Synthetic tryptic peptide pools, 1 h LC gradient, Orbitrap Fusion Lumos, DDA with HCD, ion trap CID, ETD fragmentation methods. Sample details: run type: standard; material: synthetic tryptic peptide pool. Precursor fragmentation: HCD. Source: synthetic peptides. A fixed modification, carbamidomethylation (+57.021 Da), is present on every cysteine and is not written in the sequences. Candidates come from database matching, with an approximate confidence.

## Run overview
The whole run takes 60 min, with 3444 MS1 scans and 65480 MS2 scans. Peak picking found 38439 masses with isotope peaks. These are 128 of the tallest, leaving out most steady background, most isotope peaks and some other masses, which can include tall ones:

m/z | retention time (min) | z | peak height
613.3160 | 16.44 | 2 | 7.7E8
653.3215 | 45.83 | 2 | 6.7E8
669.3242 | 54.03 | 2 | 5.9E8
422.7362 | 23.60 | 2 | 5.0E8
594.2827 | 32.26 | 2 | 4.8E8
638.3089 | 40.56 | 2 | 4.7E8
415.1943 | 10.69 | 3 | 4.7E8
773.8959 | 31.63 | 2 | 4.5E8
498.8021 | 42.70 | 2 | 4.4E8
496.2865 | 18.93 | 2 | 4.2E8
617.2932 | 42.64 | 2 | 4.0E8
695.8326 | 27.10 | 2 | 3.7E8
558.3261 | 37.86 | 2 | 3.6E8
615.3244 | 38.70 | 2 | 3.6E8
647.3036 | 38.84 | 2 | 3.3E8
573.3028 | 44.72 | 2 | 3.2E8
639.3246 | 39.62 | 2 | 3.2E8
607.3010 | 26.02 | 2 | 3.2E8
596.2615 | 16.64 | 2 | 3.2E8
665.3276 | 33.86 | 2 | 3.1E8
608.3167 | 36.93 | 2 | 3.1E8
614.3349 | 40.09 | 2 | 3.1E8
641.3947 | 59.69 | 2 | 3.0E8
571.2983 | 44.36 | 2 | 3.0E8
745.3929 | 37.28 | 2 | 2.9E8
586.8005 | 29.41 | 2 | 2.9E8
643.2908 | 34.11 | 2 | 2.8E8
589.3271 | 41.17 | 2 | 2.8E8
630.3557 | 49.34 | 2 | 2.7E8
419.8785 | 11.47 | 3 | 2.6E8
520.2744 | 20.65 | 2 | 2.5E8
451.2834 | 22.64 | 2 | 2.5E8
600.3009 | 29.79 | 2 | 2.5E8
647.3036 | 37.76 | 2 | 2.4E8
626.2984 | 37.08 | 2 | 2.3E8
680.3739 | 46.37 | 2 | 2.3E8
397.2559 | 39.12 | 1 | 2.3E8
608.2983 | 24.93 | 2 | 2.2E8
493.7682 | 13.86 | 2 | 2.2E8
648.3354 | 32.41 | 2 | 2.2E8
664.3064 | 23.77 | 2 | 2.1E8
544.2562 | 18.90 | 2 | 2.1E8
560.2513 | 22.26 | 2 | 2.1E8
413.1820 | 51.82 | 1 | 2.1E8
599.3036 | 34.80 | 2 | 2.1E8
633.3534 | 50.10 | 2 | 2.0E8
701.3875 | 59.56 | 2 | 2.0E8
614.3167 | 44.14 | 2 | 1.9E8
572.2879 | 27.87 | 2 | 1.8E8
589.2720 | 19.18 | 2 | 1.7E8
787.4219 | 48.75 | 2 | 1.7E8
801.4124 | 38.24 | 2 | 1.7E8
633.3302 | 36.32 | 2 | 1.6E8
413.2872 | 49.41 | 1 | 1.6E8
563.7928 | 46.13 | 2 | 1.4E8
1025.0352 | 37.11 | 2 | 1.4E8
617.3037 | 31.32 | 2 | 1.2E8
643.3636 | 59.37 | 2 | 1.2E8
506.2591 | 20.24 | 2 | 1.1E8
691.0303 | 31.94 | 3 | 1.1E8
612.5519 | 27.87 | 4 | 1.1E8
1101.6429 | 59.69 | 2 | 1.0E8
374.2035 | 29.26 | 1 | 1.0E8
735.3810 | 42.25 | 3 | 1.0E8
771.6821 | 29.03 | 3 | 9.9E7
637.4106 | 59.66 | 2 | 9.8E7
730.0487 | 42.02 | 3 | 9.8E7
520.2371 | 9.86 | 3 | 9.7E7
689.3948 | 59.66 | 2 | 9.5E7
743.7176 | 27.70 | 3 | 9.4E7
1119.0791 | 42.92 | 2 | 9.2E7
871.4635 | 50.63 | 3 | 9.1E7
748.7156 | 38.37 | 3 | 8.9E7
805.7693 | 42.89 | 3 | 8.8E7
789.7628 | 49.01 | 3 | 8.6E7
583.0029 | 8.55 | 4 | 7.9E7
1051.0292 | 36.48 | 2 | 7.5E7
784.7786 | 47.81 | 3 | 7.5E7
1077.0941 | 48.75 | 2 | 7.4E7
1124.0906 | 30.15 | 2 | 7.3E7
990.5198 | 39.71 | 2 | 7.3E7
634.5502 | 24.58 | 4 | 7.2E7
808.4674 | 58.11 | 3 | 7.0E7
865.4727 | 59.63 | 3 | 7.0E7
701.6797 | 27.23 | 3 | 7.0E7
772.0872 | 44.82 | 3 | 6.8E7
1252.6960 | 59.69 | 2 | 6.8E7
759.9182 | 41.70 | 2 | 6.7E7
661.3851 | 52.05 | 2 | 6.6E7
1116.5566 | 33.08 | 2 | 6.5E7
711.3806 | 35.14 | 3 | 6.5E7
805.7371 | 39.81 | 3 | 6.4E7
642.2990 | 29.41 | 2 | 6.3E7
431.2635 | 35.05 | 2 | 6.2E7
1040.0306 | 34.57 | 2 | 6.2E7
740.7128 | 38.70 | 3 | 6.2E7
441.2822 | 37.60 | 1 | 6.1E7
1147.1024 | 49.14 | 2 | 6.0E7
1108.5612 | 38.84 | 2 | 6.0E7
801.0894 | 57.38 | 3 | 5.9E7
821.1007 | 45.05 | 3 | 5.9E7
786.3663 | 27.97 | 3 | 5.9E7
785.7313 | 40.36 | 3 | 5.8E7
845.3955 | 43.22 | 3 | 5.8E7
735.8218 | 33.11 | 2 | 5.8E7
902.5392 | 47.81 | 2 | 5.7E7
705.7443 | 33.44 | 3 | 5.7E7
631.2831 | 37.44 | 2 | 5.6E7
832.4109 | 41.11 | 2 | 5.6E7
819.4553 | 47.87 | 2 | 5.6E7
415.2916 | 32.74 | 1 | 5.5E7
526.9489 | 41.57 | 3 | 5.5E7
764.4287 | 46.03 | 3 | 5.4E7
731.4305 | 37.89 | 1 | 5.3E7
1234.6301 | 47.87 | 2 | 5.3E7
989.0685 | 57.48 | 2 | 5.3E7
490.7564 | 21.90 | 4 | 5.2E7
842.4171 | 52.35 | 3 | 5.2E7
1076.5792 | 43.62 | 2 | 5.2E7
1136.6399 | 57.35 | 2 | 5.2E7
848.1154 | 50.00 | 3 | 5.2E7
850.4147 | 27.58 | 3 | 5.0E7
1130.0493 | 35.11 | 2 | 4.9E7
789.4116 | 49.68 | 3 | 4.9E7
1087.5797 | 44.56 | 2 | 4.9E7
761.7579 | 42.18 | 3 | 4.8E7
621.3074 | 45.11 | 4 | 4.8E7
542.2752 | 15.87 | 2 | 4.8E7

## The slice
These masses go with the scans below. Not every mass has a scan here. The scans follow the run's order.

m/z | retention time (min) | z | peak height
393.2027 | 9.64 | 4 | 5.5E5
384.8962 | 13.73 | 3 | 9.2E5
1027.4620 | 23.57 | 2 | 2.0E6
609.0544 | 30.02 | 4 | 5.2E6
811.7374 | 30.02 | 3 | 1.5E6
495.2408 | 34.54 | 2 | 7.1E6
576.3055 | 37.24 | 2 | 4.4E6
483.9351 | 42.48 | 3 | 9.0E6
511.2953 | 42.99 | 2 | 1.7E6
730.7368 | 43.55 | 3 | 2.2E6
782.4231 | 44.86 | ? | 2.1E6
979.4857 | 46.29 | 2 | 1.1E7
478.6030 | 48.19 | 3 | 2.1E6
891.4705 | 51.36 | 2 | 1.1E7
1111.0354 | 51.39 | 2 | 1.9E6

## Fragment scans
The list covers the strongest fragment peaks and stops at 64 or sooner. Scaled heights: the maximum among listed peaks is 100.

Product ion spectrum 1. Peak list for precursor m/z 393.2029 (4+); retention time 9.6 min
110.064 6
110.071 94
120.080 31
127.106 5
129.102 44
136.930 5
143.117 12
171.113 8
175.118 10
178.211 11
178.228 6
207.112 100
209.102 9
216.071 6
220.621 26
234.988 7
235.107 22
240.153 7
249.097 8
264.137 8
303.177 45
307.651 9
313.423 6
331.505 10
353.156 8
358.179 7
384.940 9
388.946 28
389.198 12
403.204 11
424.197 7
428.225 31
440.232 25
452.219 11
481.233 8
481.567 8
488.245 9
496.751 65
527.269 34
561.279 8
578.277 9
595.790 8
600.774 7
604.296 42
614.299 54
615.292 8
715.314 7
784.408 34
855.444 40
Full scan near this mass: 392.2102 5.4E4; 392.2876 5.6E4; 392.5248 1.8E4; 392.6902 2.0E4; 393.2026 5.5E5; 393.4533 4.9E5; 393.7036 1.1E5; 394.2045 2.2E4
Interpretation: KSFSQHAGLSSHQR
Match probability: 99%
Ion assignments: 110.07 = imm(H), 120.08 = imm(F), 143.12 = int(GL-28), 171.11 = int(GL), 175.12 = y1, 207.11 = int(SF-28), 209.10 = int(HA), 220.62 = y3^2, 235.11 = int(SF), 264.14 = y4^2, 303.18 = y2, 307.65 = y5^2, 331.51 = y9^3, 353.16 = int(SQH), 358.18 = b6^2, 388.95 = prec-17^4, 389.20 = prec-17^4+i, 403.20 = y11^3, 424.20 = int(SQHA), 428.23 = y8^2, 440.23 = y3, 452.22 = y12^3, 481.23 = y13^3, 481.57 = y13^3+i, 488.25 = y9-17^2, 496.75 = y9^2, 527.27 = y4, 595.79 = y11-17^2, 604.30 = y11^2, 614.30 = y5, 615.29 = y5+i, 784.41 = y7, 855.44 = y8

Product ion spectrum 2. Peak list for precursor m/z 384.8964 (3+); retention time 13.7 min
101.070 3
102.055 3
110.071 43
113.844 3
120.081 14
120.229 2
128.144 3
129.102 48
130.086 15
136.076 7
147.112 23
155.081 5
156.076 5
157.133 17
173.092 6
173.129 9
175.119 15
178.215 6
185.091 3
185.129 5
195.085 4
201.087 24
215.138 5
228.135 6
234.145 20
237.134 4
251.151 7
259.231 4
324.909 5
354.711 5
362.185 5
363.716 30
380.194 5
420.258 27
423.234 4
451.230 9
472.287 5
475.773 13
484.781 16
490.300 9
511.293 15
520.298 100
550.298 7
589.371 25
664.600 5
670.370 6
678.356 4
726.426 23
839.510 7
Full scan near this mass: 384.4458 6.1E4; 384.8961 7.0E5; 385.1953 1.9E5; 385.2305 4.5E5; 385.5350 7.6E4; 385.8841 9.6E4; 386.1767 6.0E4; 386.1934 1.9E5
Interpretation: IAELHVQKSK
Match probability: 99%
Ion assignments: 101.07 = imm(Q), 102.06 = imm(E), 110.07 = imm(H), 129.10 = y1-18, 130.09 = y1-17, 147.11 = y1, 157.13 = a2, 173.09 = int(AE-28), 185.13 = b2, 201.09 = int(AE), 228.14 = int(VQ), 234.15 = y2, 237.13 = int(HV), 251.15 = int(LH), 354.71 = y6-18^2, 362.19 = int(ELH-18), 363.72 = y6^2, 380.19 = int(ELH), 420.26 = y7^2, 451.23 = int(AELH), 472.29 = y4-18, 475.77 = y8-18^2, 484.78 = y8^2, 490.30 = y4, 511.29 = y9-18^2, 520.30 = y9^2, 589.37 = y5, 726.43 = y6, 839.51 = y7

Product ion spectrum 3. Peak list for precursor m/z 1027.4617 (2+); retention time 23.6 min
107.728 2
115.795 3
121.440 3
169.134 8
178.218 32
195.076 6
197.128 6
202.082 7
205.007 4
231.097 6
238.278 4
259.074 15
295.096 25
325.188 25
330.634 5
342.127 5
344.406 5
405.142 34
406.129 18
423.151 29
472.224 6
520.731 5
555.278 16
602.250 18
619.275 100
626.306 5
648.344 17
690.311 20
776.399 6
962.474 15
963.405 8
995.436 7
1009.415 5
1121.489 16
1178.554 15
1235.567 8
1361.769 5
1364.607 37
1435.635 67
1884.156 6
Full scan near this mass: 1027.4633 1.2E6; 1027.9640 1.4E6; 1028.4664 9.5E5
Interpretation: SNLPVHQDASEGEAPVQM[Oxidation]E
Match probability: 99%
Ion assignments: 169.13 = int(PV-28), 197.13 = int(PV), 202.08 = b2, 231.10 = y2-64, 295.10 = y2, 325.19 = int(NLP), 405.14 = y3-18, 406.13 = y3-17, 423.15 = y3, 472.22 = int(PVQM[Oxidation]), 555.28 = y5-64, 602.25 = y5-17, 619.28 = y5, 626.31 = y6-64, 648.34 = b6, 690.31 = y6, 776.40 = b7, 962.47 = b9, 1178.55 = b11, 1235.57 = b12, 1364.61 = b13, 1435.64 = b14

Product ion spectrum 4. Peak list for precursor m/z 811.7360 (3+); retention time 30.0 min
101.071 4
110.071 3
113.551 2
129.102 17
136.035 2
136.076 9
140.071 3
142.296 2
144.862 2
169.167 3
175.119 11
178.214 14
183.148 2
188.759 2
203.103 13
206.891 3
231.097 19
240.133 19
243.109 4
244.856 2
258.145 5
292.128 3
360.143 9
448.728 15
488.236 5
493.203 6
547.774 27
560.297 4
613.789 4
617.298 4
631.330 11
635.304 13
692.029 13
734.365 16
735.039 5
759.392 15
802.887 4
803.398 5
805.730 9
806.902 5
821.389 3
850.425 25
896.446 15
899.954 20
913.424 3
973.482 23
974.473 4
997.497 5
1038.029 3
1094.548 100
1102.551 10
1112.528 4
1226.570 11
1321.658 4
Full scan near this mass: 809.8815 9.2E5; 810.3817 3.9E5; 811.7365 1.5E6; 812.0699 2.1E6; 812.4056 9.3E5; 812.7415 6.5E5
Interpretation: TEEKFVSYQNIPTHQAQAWR
Match probability: 99%
Ion assignments: 101.07 = imm(Q), 110.07 = imm(H), 136.08 = imm(Y), 175.12 = y1, 203.10 = a2, 231.10 = b2, 240.13 = int(EK-18), 243.11 = int(QN), 258.15 = int(EK), 292.13 = int(YQ), 360.14 = b3, 448.73 = y7^2, 488.24 = b4, 493.20 = int(SYQN), 547.77 = y9^2, 560.30 = y4, 613.79 = b10^2, 617.30 = b5-18, 631.33 = y5, 635.30 = b5, 692.03 = y17^3, 734.37 = b6, 735.04 = y18^3, 759.39 = y6, 803.40 = b7-18, 805.73 = prec-18^3, 806.90 = y13^2, 850.43 = y14^2, 896.45 = y7, 899.95 = y15^2, 973.48 = y16^2, 997.50 = y8, 1094.55 = y9, 1112.53 = b9, 1226.57 = b10, 1321.66 = y11

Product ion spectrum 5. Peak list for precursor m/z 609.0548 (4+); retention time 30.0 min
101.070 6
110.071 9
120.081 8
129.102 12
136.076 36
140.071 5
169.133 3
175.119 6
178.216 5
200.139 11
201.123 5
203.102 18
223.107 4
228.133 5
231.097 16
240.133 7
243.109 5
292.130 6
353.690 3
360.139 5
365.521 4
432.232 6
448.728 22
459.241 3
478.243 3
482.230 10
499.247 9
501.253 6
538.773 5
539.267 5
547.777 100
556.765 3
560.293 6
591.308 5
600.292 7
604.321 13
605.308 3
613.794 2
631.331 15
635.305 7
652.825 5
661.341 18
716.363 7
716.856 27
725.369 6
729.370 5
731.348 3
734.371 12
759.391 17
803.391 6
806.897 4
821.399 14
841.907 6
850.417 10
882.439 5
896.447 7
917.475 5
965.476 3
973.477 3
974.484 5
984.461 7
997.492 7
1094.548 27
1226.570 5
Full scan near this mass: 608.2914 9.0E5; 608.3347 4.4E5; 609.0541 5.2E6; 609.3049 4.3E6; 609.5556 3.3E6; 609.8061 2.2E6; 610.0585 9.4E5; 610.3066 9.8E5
The same neutral mass as scan 4, in a different charge state and at about the same time. The peaks in common include scan 4's y7, y7^2, y8, y9, y9^2, y13^2, y14^2 and y16^2.
Interpretation: TEEKFVSYQNIPTHQAQAWR
Match probability: 99%
Ion assignments: 101.07 = imm(Q), 110.07 = imm(H), 120.08 = imm(F), 136.08 = imm(Y), 175.12 = y1, 200.14 = int(NI-28), 203.10 = a2, 228.13 = int(NI), 231.10 = b2, 243.11 = int(QN), 292.13 = int(YQ), 360.14 = b3, 365.52 = y9^3, 432.23 = y3, 448.73 = y7^2, 499.25 = y8^2, 538.77 = y9-18^2, 539.27 = y9-17^2, 547.78 = y9^2, 556.77 = b9^2, 560.29 = y4, 604.32 = y10^2, 613.79 = b10^2, 631.33 = y5, 635.31 = b5, 652.83 = y11-17^2, 661.34 = y11^2, 716.36 = b6-18, 716.86 = y12-17^2, 725.37 = y12^2, 734.37 = b6, 759.39 = y6, 803.39 = b7-18, 806.90 = y13^2, 821.40 = b7, 841.91 = y14-17^2, 850.42 = y14^2, 896.45 = y7, 973.48 = y16^2, 984.46 = b8, 997.49 = y8, 1094.55 = y9, 1226.57 = b10

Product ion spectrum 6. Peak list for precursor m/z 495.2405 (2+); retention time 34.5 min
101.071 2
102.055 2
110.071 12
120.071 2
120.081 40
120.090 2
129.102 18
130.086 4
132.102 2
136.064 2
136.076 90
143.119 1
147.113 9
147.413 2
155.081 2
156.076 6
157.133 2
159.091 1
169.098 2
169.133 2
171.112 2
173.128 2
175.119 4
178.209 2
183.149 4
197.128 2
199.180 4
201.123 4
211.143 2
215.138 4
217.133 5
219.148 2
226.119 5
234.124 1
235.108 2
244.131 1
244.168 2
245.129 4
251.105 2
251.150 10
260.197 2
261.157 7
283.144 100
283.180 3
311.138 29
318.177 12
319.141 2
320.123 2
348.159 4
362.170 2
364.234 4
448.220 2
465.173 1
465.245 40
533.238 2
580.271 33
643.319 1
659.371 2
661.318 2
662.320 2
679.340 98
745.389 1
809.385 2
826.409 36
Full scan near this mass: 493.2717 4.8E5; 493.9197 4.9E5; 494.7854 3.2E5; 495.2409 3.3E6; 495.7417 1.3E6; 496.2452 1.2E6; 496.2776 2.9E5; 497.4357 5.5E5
Interpretation: YFVDFGNK
Match probability: 99%
Ion assignments: 120.08 = imm(F), 129.10 = y1-18, 130.09 = y1-17, 136.08 = imm(Y), 147.11 = y1, 244.13 = y2-17, 261.16 = y2, 283.14 = a2, 311.14 = b2, 318.18 = y3, 319.14 = int(FGN), 320.12 = int(DFG), 362.17 = int(FVD), 448.22 = y4-17, 465.25 = y4, 580.27 = y5, 662.32 = y6-17, 679.34 = y6, 809.39 = y7-17, 826.41 = y7

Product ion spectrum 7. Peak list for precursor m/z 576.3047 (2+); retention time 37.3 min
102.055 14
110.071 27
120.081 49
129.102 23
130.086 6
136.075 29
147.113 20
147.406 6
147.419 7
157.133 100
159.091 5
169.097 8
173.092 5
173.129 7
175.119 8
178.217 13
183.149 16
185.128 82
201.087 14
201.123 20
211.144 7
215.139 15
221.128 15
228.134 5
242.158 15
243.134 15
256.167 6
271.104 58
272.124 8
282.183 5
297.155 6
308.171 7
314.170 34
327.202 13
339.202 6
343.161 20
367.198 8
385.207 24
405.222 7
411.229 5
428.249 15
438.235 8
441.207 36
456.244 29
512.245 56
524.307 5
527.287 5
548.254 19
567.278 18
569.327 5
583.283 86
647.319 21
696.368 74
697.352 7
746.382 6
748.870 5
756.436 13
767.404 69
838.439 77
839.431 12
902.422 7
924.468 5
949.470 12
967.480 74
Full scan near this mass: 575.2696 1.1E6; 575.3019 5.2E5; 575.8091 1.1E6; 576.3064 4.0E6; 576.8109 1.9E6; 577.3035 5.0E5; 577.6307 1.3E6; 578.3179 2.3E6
Interpretation: ALEAALAAGLHD
Match probability: 99%
Ion assignments: 102.06 = imm(E), 110.07 = imm(H), 157.13 = a2, 173.09 = int(EA-28), 185.13 = b2, 201.09 = int(EA), 215.14 = int(LE-28), 243.13 = int(LE), 256.17 = int(AAL), 271.10 = y2, 272.12 = int(EAA), 308.17 = int(GLH), 314.17 = b3, 327.20 = int(AALA), 367.20 = b4-18, 385.21 = b4, 428.25 = a5, 438.24 = b5-18, 441.21 = y4, 456.24 = b5, 512.25 = y5, 569.33 = b6, 583.28 = y6, 696.37 = y7, 767.40 = y8, 838.44 = y9, 839.43 = y9+i, 949.47 = y10-18, 967.48 = y10

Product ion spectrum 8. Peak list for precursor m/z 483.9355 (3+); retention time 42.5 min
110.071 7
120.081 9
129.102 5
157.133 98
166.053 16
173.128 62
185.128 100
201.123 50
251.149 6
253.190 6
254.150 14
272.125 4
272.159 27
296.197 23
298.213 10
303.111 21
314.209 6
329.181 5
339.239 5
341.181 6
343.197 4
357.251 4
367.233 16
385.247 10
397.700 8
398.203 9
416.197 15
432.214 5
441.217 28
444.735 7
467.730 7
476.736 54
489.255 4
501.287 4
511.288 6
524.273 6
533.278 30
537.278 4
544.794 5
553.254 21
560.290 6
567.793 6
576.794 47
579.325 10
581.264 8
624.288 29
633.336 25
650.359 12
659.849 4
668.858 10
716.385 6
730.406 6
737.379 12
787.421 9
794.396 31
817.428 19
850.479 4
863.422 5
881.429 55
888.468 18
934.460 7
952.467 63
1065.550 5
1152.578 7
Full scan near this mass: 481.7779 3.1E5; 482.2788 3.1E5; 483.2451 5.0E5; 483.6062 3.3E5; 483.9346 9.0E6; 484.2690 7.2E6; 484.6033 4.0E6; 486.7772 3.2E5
Interpretation: LALSIASGLAHLHM[Oxidation]
Match probability: 99%
Ion assignments: 110.07 = imm(H), 157.13 = a2, 166.05 = y1, 173.13 = int(LS-28), 185.13 = b2, 201.12 = int(LS), 251.15 = int(HL), 254.15 = int(ALS-18), 272.16 = int(ALS), 296.20 = int(LSI-18), 298.21 = b3, 303.11 = y2, 314.21 = int(LSI), 329.18 = int(IASG), 357.25 = a4, 367.23 = b4-18, 385.25 = b4, 397.70 = y7^2, 416.20 = y3, 432.21 = y8-18^2, 441.22 = y8^2, 444.74 = y9-64^2, 467.73 = y9-18^2, 476.74 = y9^2, 489.26 = y4-64, 501.29 = y10-64^2, 524.27 = y10-18^2, 533.28 = y10^2, 544.79 = y11-64^2, 553.25 = y4, 560.29 = y5-64, 567.79 = y11-18^2, 576.79 = y11^2, 624.29 = y5, 633.34 = y12^2, 659.85 = y13-18^2, 668.86 = y13^2, 730.41 = y7-64, 737.38 = y6, 794.40 = y7, 817.43 = y8-64, 863.42 = y8-18, 881.43 = y8, 888.47 = y9-64, 934.46 = y9-18, 952.47 = y9, 1065.55 = y10, 1152.58 = y11

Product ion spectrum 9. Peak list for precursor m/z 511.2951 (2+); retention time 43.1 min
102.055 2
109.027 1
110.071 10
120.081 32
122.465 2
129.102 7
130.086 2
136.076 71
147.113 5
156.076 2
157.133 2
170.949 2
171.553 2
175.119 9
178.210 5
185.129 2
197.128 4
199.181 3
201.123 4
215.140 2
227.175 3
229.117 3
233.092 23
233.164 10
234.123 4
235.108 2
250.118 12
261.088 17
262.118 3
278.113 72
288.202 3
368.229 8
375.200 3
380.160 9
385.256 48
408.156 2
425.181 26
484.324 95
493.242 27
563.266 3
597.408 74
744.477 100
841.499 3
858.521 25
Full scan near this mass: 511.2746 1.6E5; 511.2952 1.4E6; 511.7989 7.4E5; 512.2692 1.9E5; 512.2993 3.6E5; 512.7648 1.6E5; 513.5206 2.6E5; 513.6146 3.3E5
Interpretation: YNFIVPLR
Match probability: 99%
Ion assignments: 120.08 = imm(F), 136.08 = imm(Y), 175.12 = y1, 197.13 = int(VP), 234.12 = int(NF-28), 250.12 = a2, 261.09 = b2-17, 262.12 = int(NF), 278.11 = b2, 288.20 = y2, 368.23 = y3-17, 375.20 = int(NFI), 385.26 = y3, 408.16 = b3-17, 425.18 = b3, 484.32 = y4, 597.41 = y5, 744.48 = y6, 841.50 = y7-17, 858.52 = y7

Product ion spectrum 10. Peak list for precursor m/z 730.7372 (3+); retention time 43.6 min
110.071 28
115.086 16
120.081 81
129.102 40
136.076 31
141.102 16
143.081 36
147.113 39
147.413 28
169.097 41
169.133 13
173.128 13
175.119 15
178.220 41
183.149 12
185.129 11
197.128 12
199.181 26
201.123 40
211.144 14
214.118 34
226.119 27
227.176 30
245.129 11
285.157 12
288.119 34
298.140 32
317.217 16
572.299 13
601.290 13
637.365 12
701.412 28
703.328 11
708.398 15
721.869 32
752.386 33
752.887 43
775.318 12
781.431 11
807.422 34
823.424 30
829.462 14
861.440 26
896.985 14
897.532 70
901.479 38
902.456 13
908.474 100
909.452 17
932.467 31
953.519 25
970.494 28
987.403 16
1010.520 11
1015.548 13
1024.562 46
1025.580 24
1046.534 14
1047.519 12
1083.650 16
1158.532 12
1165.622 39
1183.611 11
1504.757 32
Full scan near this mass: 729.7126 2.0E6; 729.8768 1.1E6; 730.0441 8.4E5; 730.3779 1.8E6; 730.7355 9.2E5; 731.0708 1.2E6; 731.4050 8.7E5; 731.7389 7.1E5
Interpretation: AAAALRFPVQGTVTFEDVAVK
Match probability: 99%
Ion assignments: 115.09 = a2, 120.08 = imm(F), 129.10 = y1-18, 143.08 = b2, 147.11 = y1, 214.12 = b3, 285.16 = b4, 317.22 = y3, 701.41 = b7, 781.43 = b8-17, 807.42 = y7, 896.99 = y16^2, 897.53 = b9, 908.47 = y8, 953.52 = y17^2, 1015.55 = y19-18^2, 1024.56 = y19^2, 1025.58 = b10, 1165.62 = y11

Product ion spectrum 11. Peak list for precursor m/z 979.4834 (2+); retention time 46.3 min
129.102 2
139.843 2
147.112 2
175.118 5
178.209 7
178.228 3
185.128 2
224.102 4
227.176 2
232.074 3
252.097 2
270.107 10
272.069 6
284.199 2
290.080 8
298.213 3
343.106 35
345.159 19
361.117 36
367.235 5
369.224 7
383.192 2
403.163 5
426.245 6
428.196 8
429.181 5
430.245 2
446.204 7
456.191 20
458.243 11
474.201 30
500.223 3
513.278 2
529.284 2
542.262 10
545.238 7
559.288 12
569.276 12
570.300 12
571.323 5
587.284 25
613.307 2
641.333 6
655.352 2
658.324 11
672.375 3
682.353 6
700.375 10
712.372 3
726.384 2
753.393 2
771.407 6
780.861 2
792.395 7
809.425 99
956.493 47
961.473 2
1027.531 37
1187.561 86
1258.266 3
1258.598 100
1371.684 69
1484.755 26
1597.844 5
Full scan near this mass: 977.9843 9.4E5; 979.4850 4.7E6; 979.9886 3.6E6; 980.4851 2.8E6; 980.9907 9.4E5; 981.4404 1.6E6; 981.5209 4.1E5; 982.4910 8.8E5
Interpretation: ECALLLACAFPAAGSGPPR
Match probability: 99%
Ion assignments: 175.12 = y1, 185.13 = int(AL), 227.18 = int(LL), 232.07 = int(CA), 272.07 = b2-18, 290.08 = b2, 298.21 = int(ALL), 343.11 = b3-18, 345.16 = int(CAL), 361.12 = b3, 369.22 = y3, 426.25 = y4, 446.20 = a4, 456.19 = b4-18, 458.24 = int(CALL), 474.20 = b4, 513.28 = y5, 559.29 = a5, 569.28 = b5-18, 570.30 = y6, 587.28 = b5, 641.33 = y7, 672.38 = a6, 682.35 = b6-18, 700.38 = b6, 712.37 = y8, 753.39 = b7-18, 771.41 = b7, 792.40 = y9-17, 809.43 = y9, 956.49 = y10, 1027.53 = y11, 1187.56 = y12, 1258.60 = y13, 1371.68 = y14, 1484.76 = y15, 1597.84 = y16

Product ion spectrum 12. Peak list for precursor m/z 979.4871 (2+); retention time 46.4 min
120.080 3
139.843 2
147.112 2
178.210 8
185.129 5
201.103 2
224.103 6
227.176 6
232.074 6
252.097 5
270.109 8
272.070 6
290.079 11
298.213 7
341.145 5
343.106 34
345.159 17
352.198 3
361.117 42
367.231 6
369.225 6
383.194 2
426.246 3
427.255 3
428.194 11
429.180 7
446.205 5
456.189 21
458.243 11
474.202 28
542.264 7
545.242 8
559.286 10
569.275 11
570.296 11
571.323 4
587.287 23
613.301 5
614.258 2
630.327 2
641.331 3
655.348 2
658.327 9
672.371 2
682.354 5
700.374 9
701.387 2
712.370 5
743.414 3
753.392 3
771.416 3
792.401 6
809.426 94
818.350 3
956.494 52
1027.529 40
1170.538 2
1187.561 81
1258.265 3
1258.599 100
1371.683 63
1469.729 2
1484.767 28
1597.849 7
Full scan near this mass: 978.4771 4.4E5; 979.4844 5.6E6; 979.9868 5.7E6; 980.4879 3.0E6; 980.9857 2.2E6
Same precursor as scan 11 and at about the same time. Shared peaks include scan 11's y9, y10, y11, y12, y13, y14, y15 and y16.
Interpretation: ECALLLACAFPAAGSGPPR
Match probability: 99%
Ion assignments: 120.08 = imm(F), 185.13 = int(AL), 227.18 = int(LL), 232.07 = int(CA), 272.07 = b2-18, 290.08 = b2, 298.21 = int(ALL), 343.11 = b3-18, 345.16 = int(CAL), 352.20 = y3-17, 361.12 = b3, 369.23 = y3, 426.25 = y4, 446.21 = a4, 456.19 = b4-18, 458.24 = int(CALL), 474.20 = b4, 559.29 = a5, 569.28 = b5-18, 570.30 = y6, 587.29 = b5, 641.33 = y7, 672.37 = a6, 682.35 = b6-18, 700.37 = b6, 701.39 = b6+i, 712.37 = y8, 743.41 = a7, 753.39 = b7-18, 771.42 = b7, 792.40 = y9-17, 809.43 = y9, 956.49 = y10, 1027.53 = y11, 1170.54 = y12-17, 1187.56 = y12, 1258.60 = y13, 1371.68 = y14, 1484.77 = y15, 1597.85 = y16

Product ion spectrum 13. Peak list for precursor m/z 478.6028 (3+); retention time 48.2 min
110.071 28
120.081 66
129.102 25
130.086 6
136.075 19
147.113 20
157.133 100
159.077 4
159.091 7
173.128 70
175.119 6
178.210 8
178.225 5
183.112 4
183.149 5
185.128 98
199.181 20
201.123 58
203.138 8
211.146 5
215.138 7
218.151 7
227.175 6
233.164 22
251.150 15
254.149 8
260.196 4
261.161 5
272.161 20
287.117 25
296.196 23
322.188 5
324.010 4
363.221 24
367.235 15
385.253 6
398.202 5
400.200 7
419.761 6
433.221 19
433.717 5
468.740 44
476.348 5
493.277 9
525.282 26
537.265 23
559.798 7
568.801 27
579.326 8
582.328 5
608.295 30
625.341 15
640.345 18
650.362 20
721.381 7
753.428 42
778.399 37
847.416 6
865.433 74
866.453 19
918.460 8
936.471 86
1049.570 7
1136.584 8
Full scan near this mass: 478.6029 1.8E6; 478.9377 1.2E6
Against scan 8, this peptide measures about 16.00 Da lighter. The peaks in common include scan 8's b2. Moved by the same mass: that scan's y2 to 287.12, y3 to 400.20, y4 to 537.27, y5 to 608.30, y6 to 721.38.
Interpretation: LALSIASGLAHLHM
Match probability: 99%
Ion assignments: 110.07 = imm(H), 157.13 = a2, 159.08 = int(AS), 173.13 = int(LS-28), 183.11 = int(LS-18), 185.13 = b2, 201.12 = int(LS), 251.15 = int(HL), 254.15 = int(ALS-18), 272.16 = int(ALS), 287.12 = y2, 322.19 = int(LAH), 367.24 = b4-18, 400.20 = y3, 433.22 = y8^2, 433.72 = y8^2+i, 468.74 = y9^2, 525.28 = y10^2, 537.27 = y4, 559.80 = y11-18^2, 568.80 = y11^2, 608.30 = y5, 625.34 = y12^2, 721.38 = y6, 778.40 = y7, 847.42 = y8-18, 865.43 = y8, 918.46 = y9-18, 936.47 = y9, 1136.58 = y11

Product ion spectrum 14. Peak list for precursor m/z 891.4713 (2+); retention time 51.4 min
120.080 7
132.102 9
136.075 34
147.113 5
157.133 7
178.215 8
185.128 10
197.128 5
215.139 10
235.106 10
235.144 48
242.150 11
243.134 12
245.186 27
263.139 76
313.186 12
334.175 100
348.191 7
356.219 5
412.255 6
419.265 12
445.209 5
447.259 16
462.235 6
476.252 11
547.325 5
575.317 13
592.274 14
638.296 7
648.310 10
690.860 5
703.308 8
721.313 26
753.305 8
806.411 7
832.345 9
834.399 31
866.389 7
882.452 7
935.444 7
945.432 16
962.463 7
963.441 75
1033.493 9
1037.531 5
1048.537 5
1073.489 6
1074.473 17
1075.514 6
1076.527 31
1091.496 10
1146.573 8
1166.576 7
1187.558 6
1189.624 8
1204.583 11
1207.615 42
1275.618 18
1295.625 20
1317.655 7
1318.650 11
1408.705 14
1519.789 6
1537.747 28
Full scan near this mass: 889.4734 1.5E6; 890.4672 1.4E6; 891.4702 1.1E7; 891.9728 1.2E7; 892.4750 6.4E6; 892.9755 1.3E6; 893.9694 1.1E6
Interpretation: VYALQPLDHEELELL
Match probability: 99%
Ion assignments: 132.10 = y1, 136.08 = imm(Y), 157.13 = int(AL-28), 185.13 = int(AL), 215.14 = int(EL-28), 235.11 = int(YA), 235.14 = a2, 242.15 = int(LQ), 243.13 = int(EL), 245.19 = y2, 263.14 = b2, 313.19 = int(ALQ), 334.18 = b3, 348.19 = int(YAL), 356.22 = y3-18, 419.27 = a4, 447.26 = b4, 476.25 = int(YALQ), 547.33 = a5, 575.32 = b5, 592.27 = int(PLDHE), 648.31 = b11^2, 721.31 = int(PLDHEE), 882.45 = y7, 1037.53 = b9, 1166.58 = b10, 1189.62 = y10-18, 1207.62 = y10, 1295.63 = b11, 1317.66 = y11-18, 1318.65 = y11-17, 1408.71 = b12, 1519.79 = y13, 1537.75 = b13

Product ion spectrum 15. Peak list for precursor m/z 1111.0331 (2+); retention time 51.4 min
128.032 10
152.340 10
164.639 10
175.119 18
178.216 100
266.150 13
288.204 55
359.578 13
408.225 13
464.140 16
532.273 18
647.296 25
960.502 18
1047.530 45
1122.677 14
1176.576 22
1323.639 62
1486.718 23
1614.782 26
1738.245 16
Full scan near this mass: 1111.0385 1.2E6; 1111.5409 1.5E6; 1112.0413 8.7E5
Interpretation: ALSTAYQYFESSLIDEDLR
Match probability: 99%
Ion assignments: 175.12 = y1, 288.20 = y2, 532.27 = y4, 647.30 = y5, 960.50 = y8, 1047.53 = y9, 1176.58 = y10, 1323.64 = y11, 1486.72 = y12, 1614.78 = y13

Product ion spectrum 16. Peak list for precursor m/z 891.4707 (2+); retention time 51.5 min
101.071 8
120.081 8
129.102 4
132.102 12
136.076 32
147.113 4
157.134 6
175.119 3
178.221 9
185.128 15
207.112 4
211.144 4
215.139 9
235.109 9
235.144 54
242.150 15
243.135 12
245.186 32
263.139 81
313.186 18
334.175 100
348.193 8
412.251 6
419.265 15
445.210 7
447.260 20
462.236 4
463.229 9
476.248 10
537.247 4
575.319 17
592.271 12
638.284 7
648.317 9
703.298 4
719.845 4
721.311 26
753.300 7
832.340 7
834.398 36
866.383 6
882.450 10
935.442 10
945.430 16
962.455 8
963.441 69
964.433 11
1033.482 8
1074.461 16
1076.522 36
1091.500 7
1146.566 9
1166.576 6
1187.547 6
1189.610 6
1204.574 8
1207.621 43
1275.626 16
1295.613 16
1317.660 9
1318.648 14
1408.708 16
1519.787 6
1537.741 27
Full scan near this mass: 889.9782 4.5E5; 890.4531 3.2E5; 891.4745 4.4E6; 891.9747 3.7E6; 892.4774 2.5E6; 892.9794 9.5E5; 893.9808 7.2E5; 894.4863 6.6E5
Same precursor as scan 14 and at about the same time. The peaks in common include scan 14's b11^2, b12, b13, y1, y2, y7, y10 and y13.
Interpretation: VYALQPLDHEELELL
Match probability: 99%
Ion assignments: 101.07 = imm(Q), 132.10 = y1, 136.08 = imm(Y), 157.13 = int(AL-28), 185.13 = int(AL), 207.11 = int(YA-28), 211.14 = int(PL), 215.14 = int(EL-28), 235.11 = int(YA), 235.14 = a2, 242.15 = int(LQ), 243.14 = int(EL), 245.19 = y2, 263.14 = b2, 313.19 = int(ALQ), 334.18 = b3, 348.19 = int(YAL), 419.27 = a4, 447.26 = b4, 463.23 = int(PLDH), 476.25 = int(YALQ), 575.32 = b5, 592.27 = int(PLDHE), 648.32 = b11^2, 721.31 = int(PLDHEE), 882.45 = y7, 1166.58 = b10, 1189.61 = y10-18, 1207.62 = y10, 1295.61 = b11, 1317.66 = y11-18, 1318.65 = y11-17, 1408.71 = b12, 1519.79 = y13, 1537.74 = b13

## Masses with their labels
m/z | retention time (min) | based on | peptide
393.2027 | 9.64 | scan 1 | KSFSQHAGLSSHQR
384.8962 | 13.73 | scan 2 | IAELHVQKSK
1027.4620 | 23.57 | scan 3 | SNLPVHQDASEGEAPVQM[Oxidation]E
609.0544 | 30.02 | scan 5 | TEEKFVSYQNIPTHQAQAWR
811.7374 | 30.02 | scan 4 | TEEKFVSYQNIPTHQAQAWR
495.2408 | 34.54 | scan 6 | YFVDFGNK
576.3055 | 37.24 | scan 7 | ALEAALAAGLHD
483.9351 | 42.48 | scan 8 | LALSIASGLAHLHM[Oxidation]
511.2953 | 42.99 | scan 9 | YNFIVPLR
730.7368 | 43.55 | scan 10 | AAAALRFPVQGTVTFEDVAVK
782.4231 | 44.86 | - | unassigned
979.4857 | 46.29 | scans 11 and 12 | ECALLLACAFPAAGSGPPR
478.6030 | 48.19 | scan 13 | LALSIASGLAHLHM
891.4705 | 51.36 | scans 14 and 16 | VYALQPLDHEELELL
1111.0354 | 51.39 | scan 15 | ALSTAYQYFESSLIDEDLR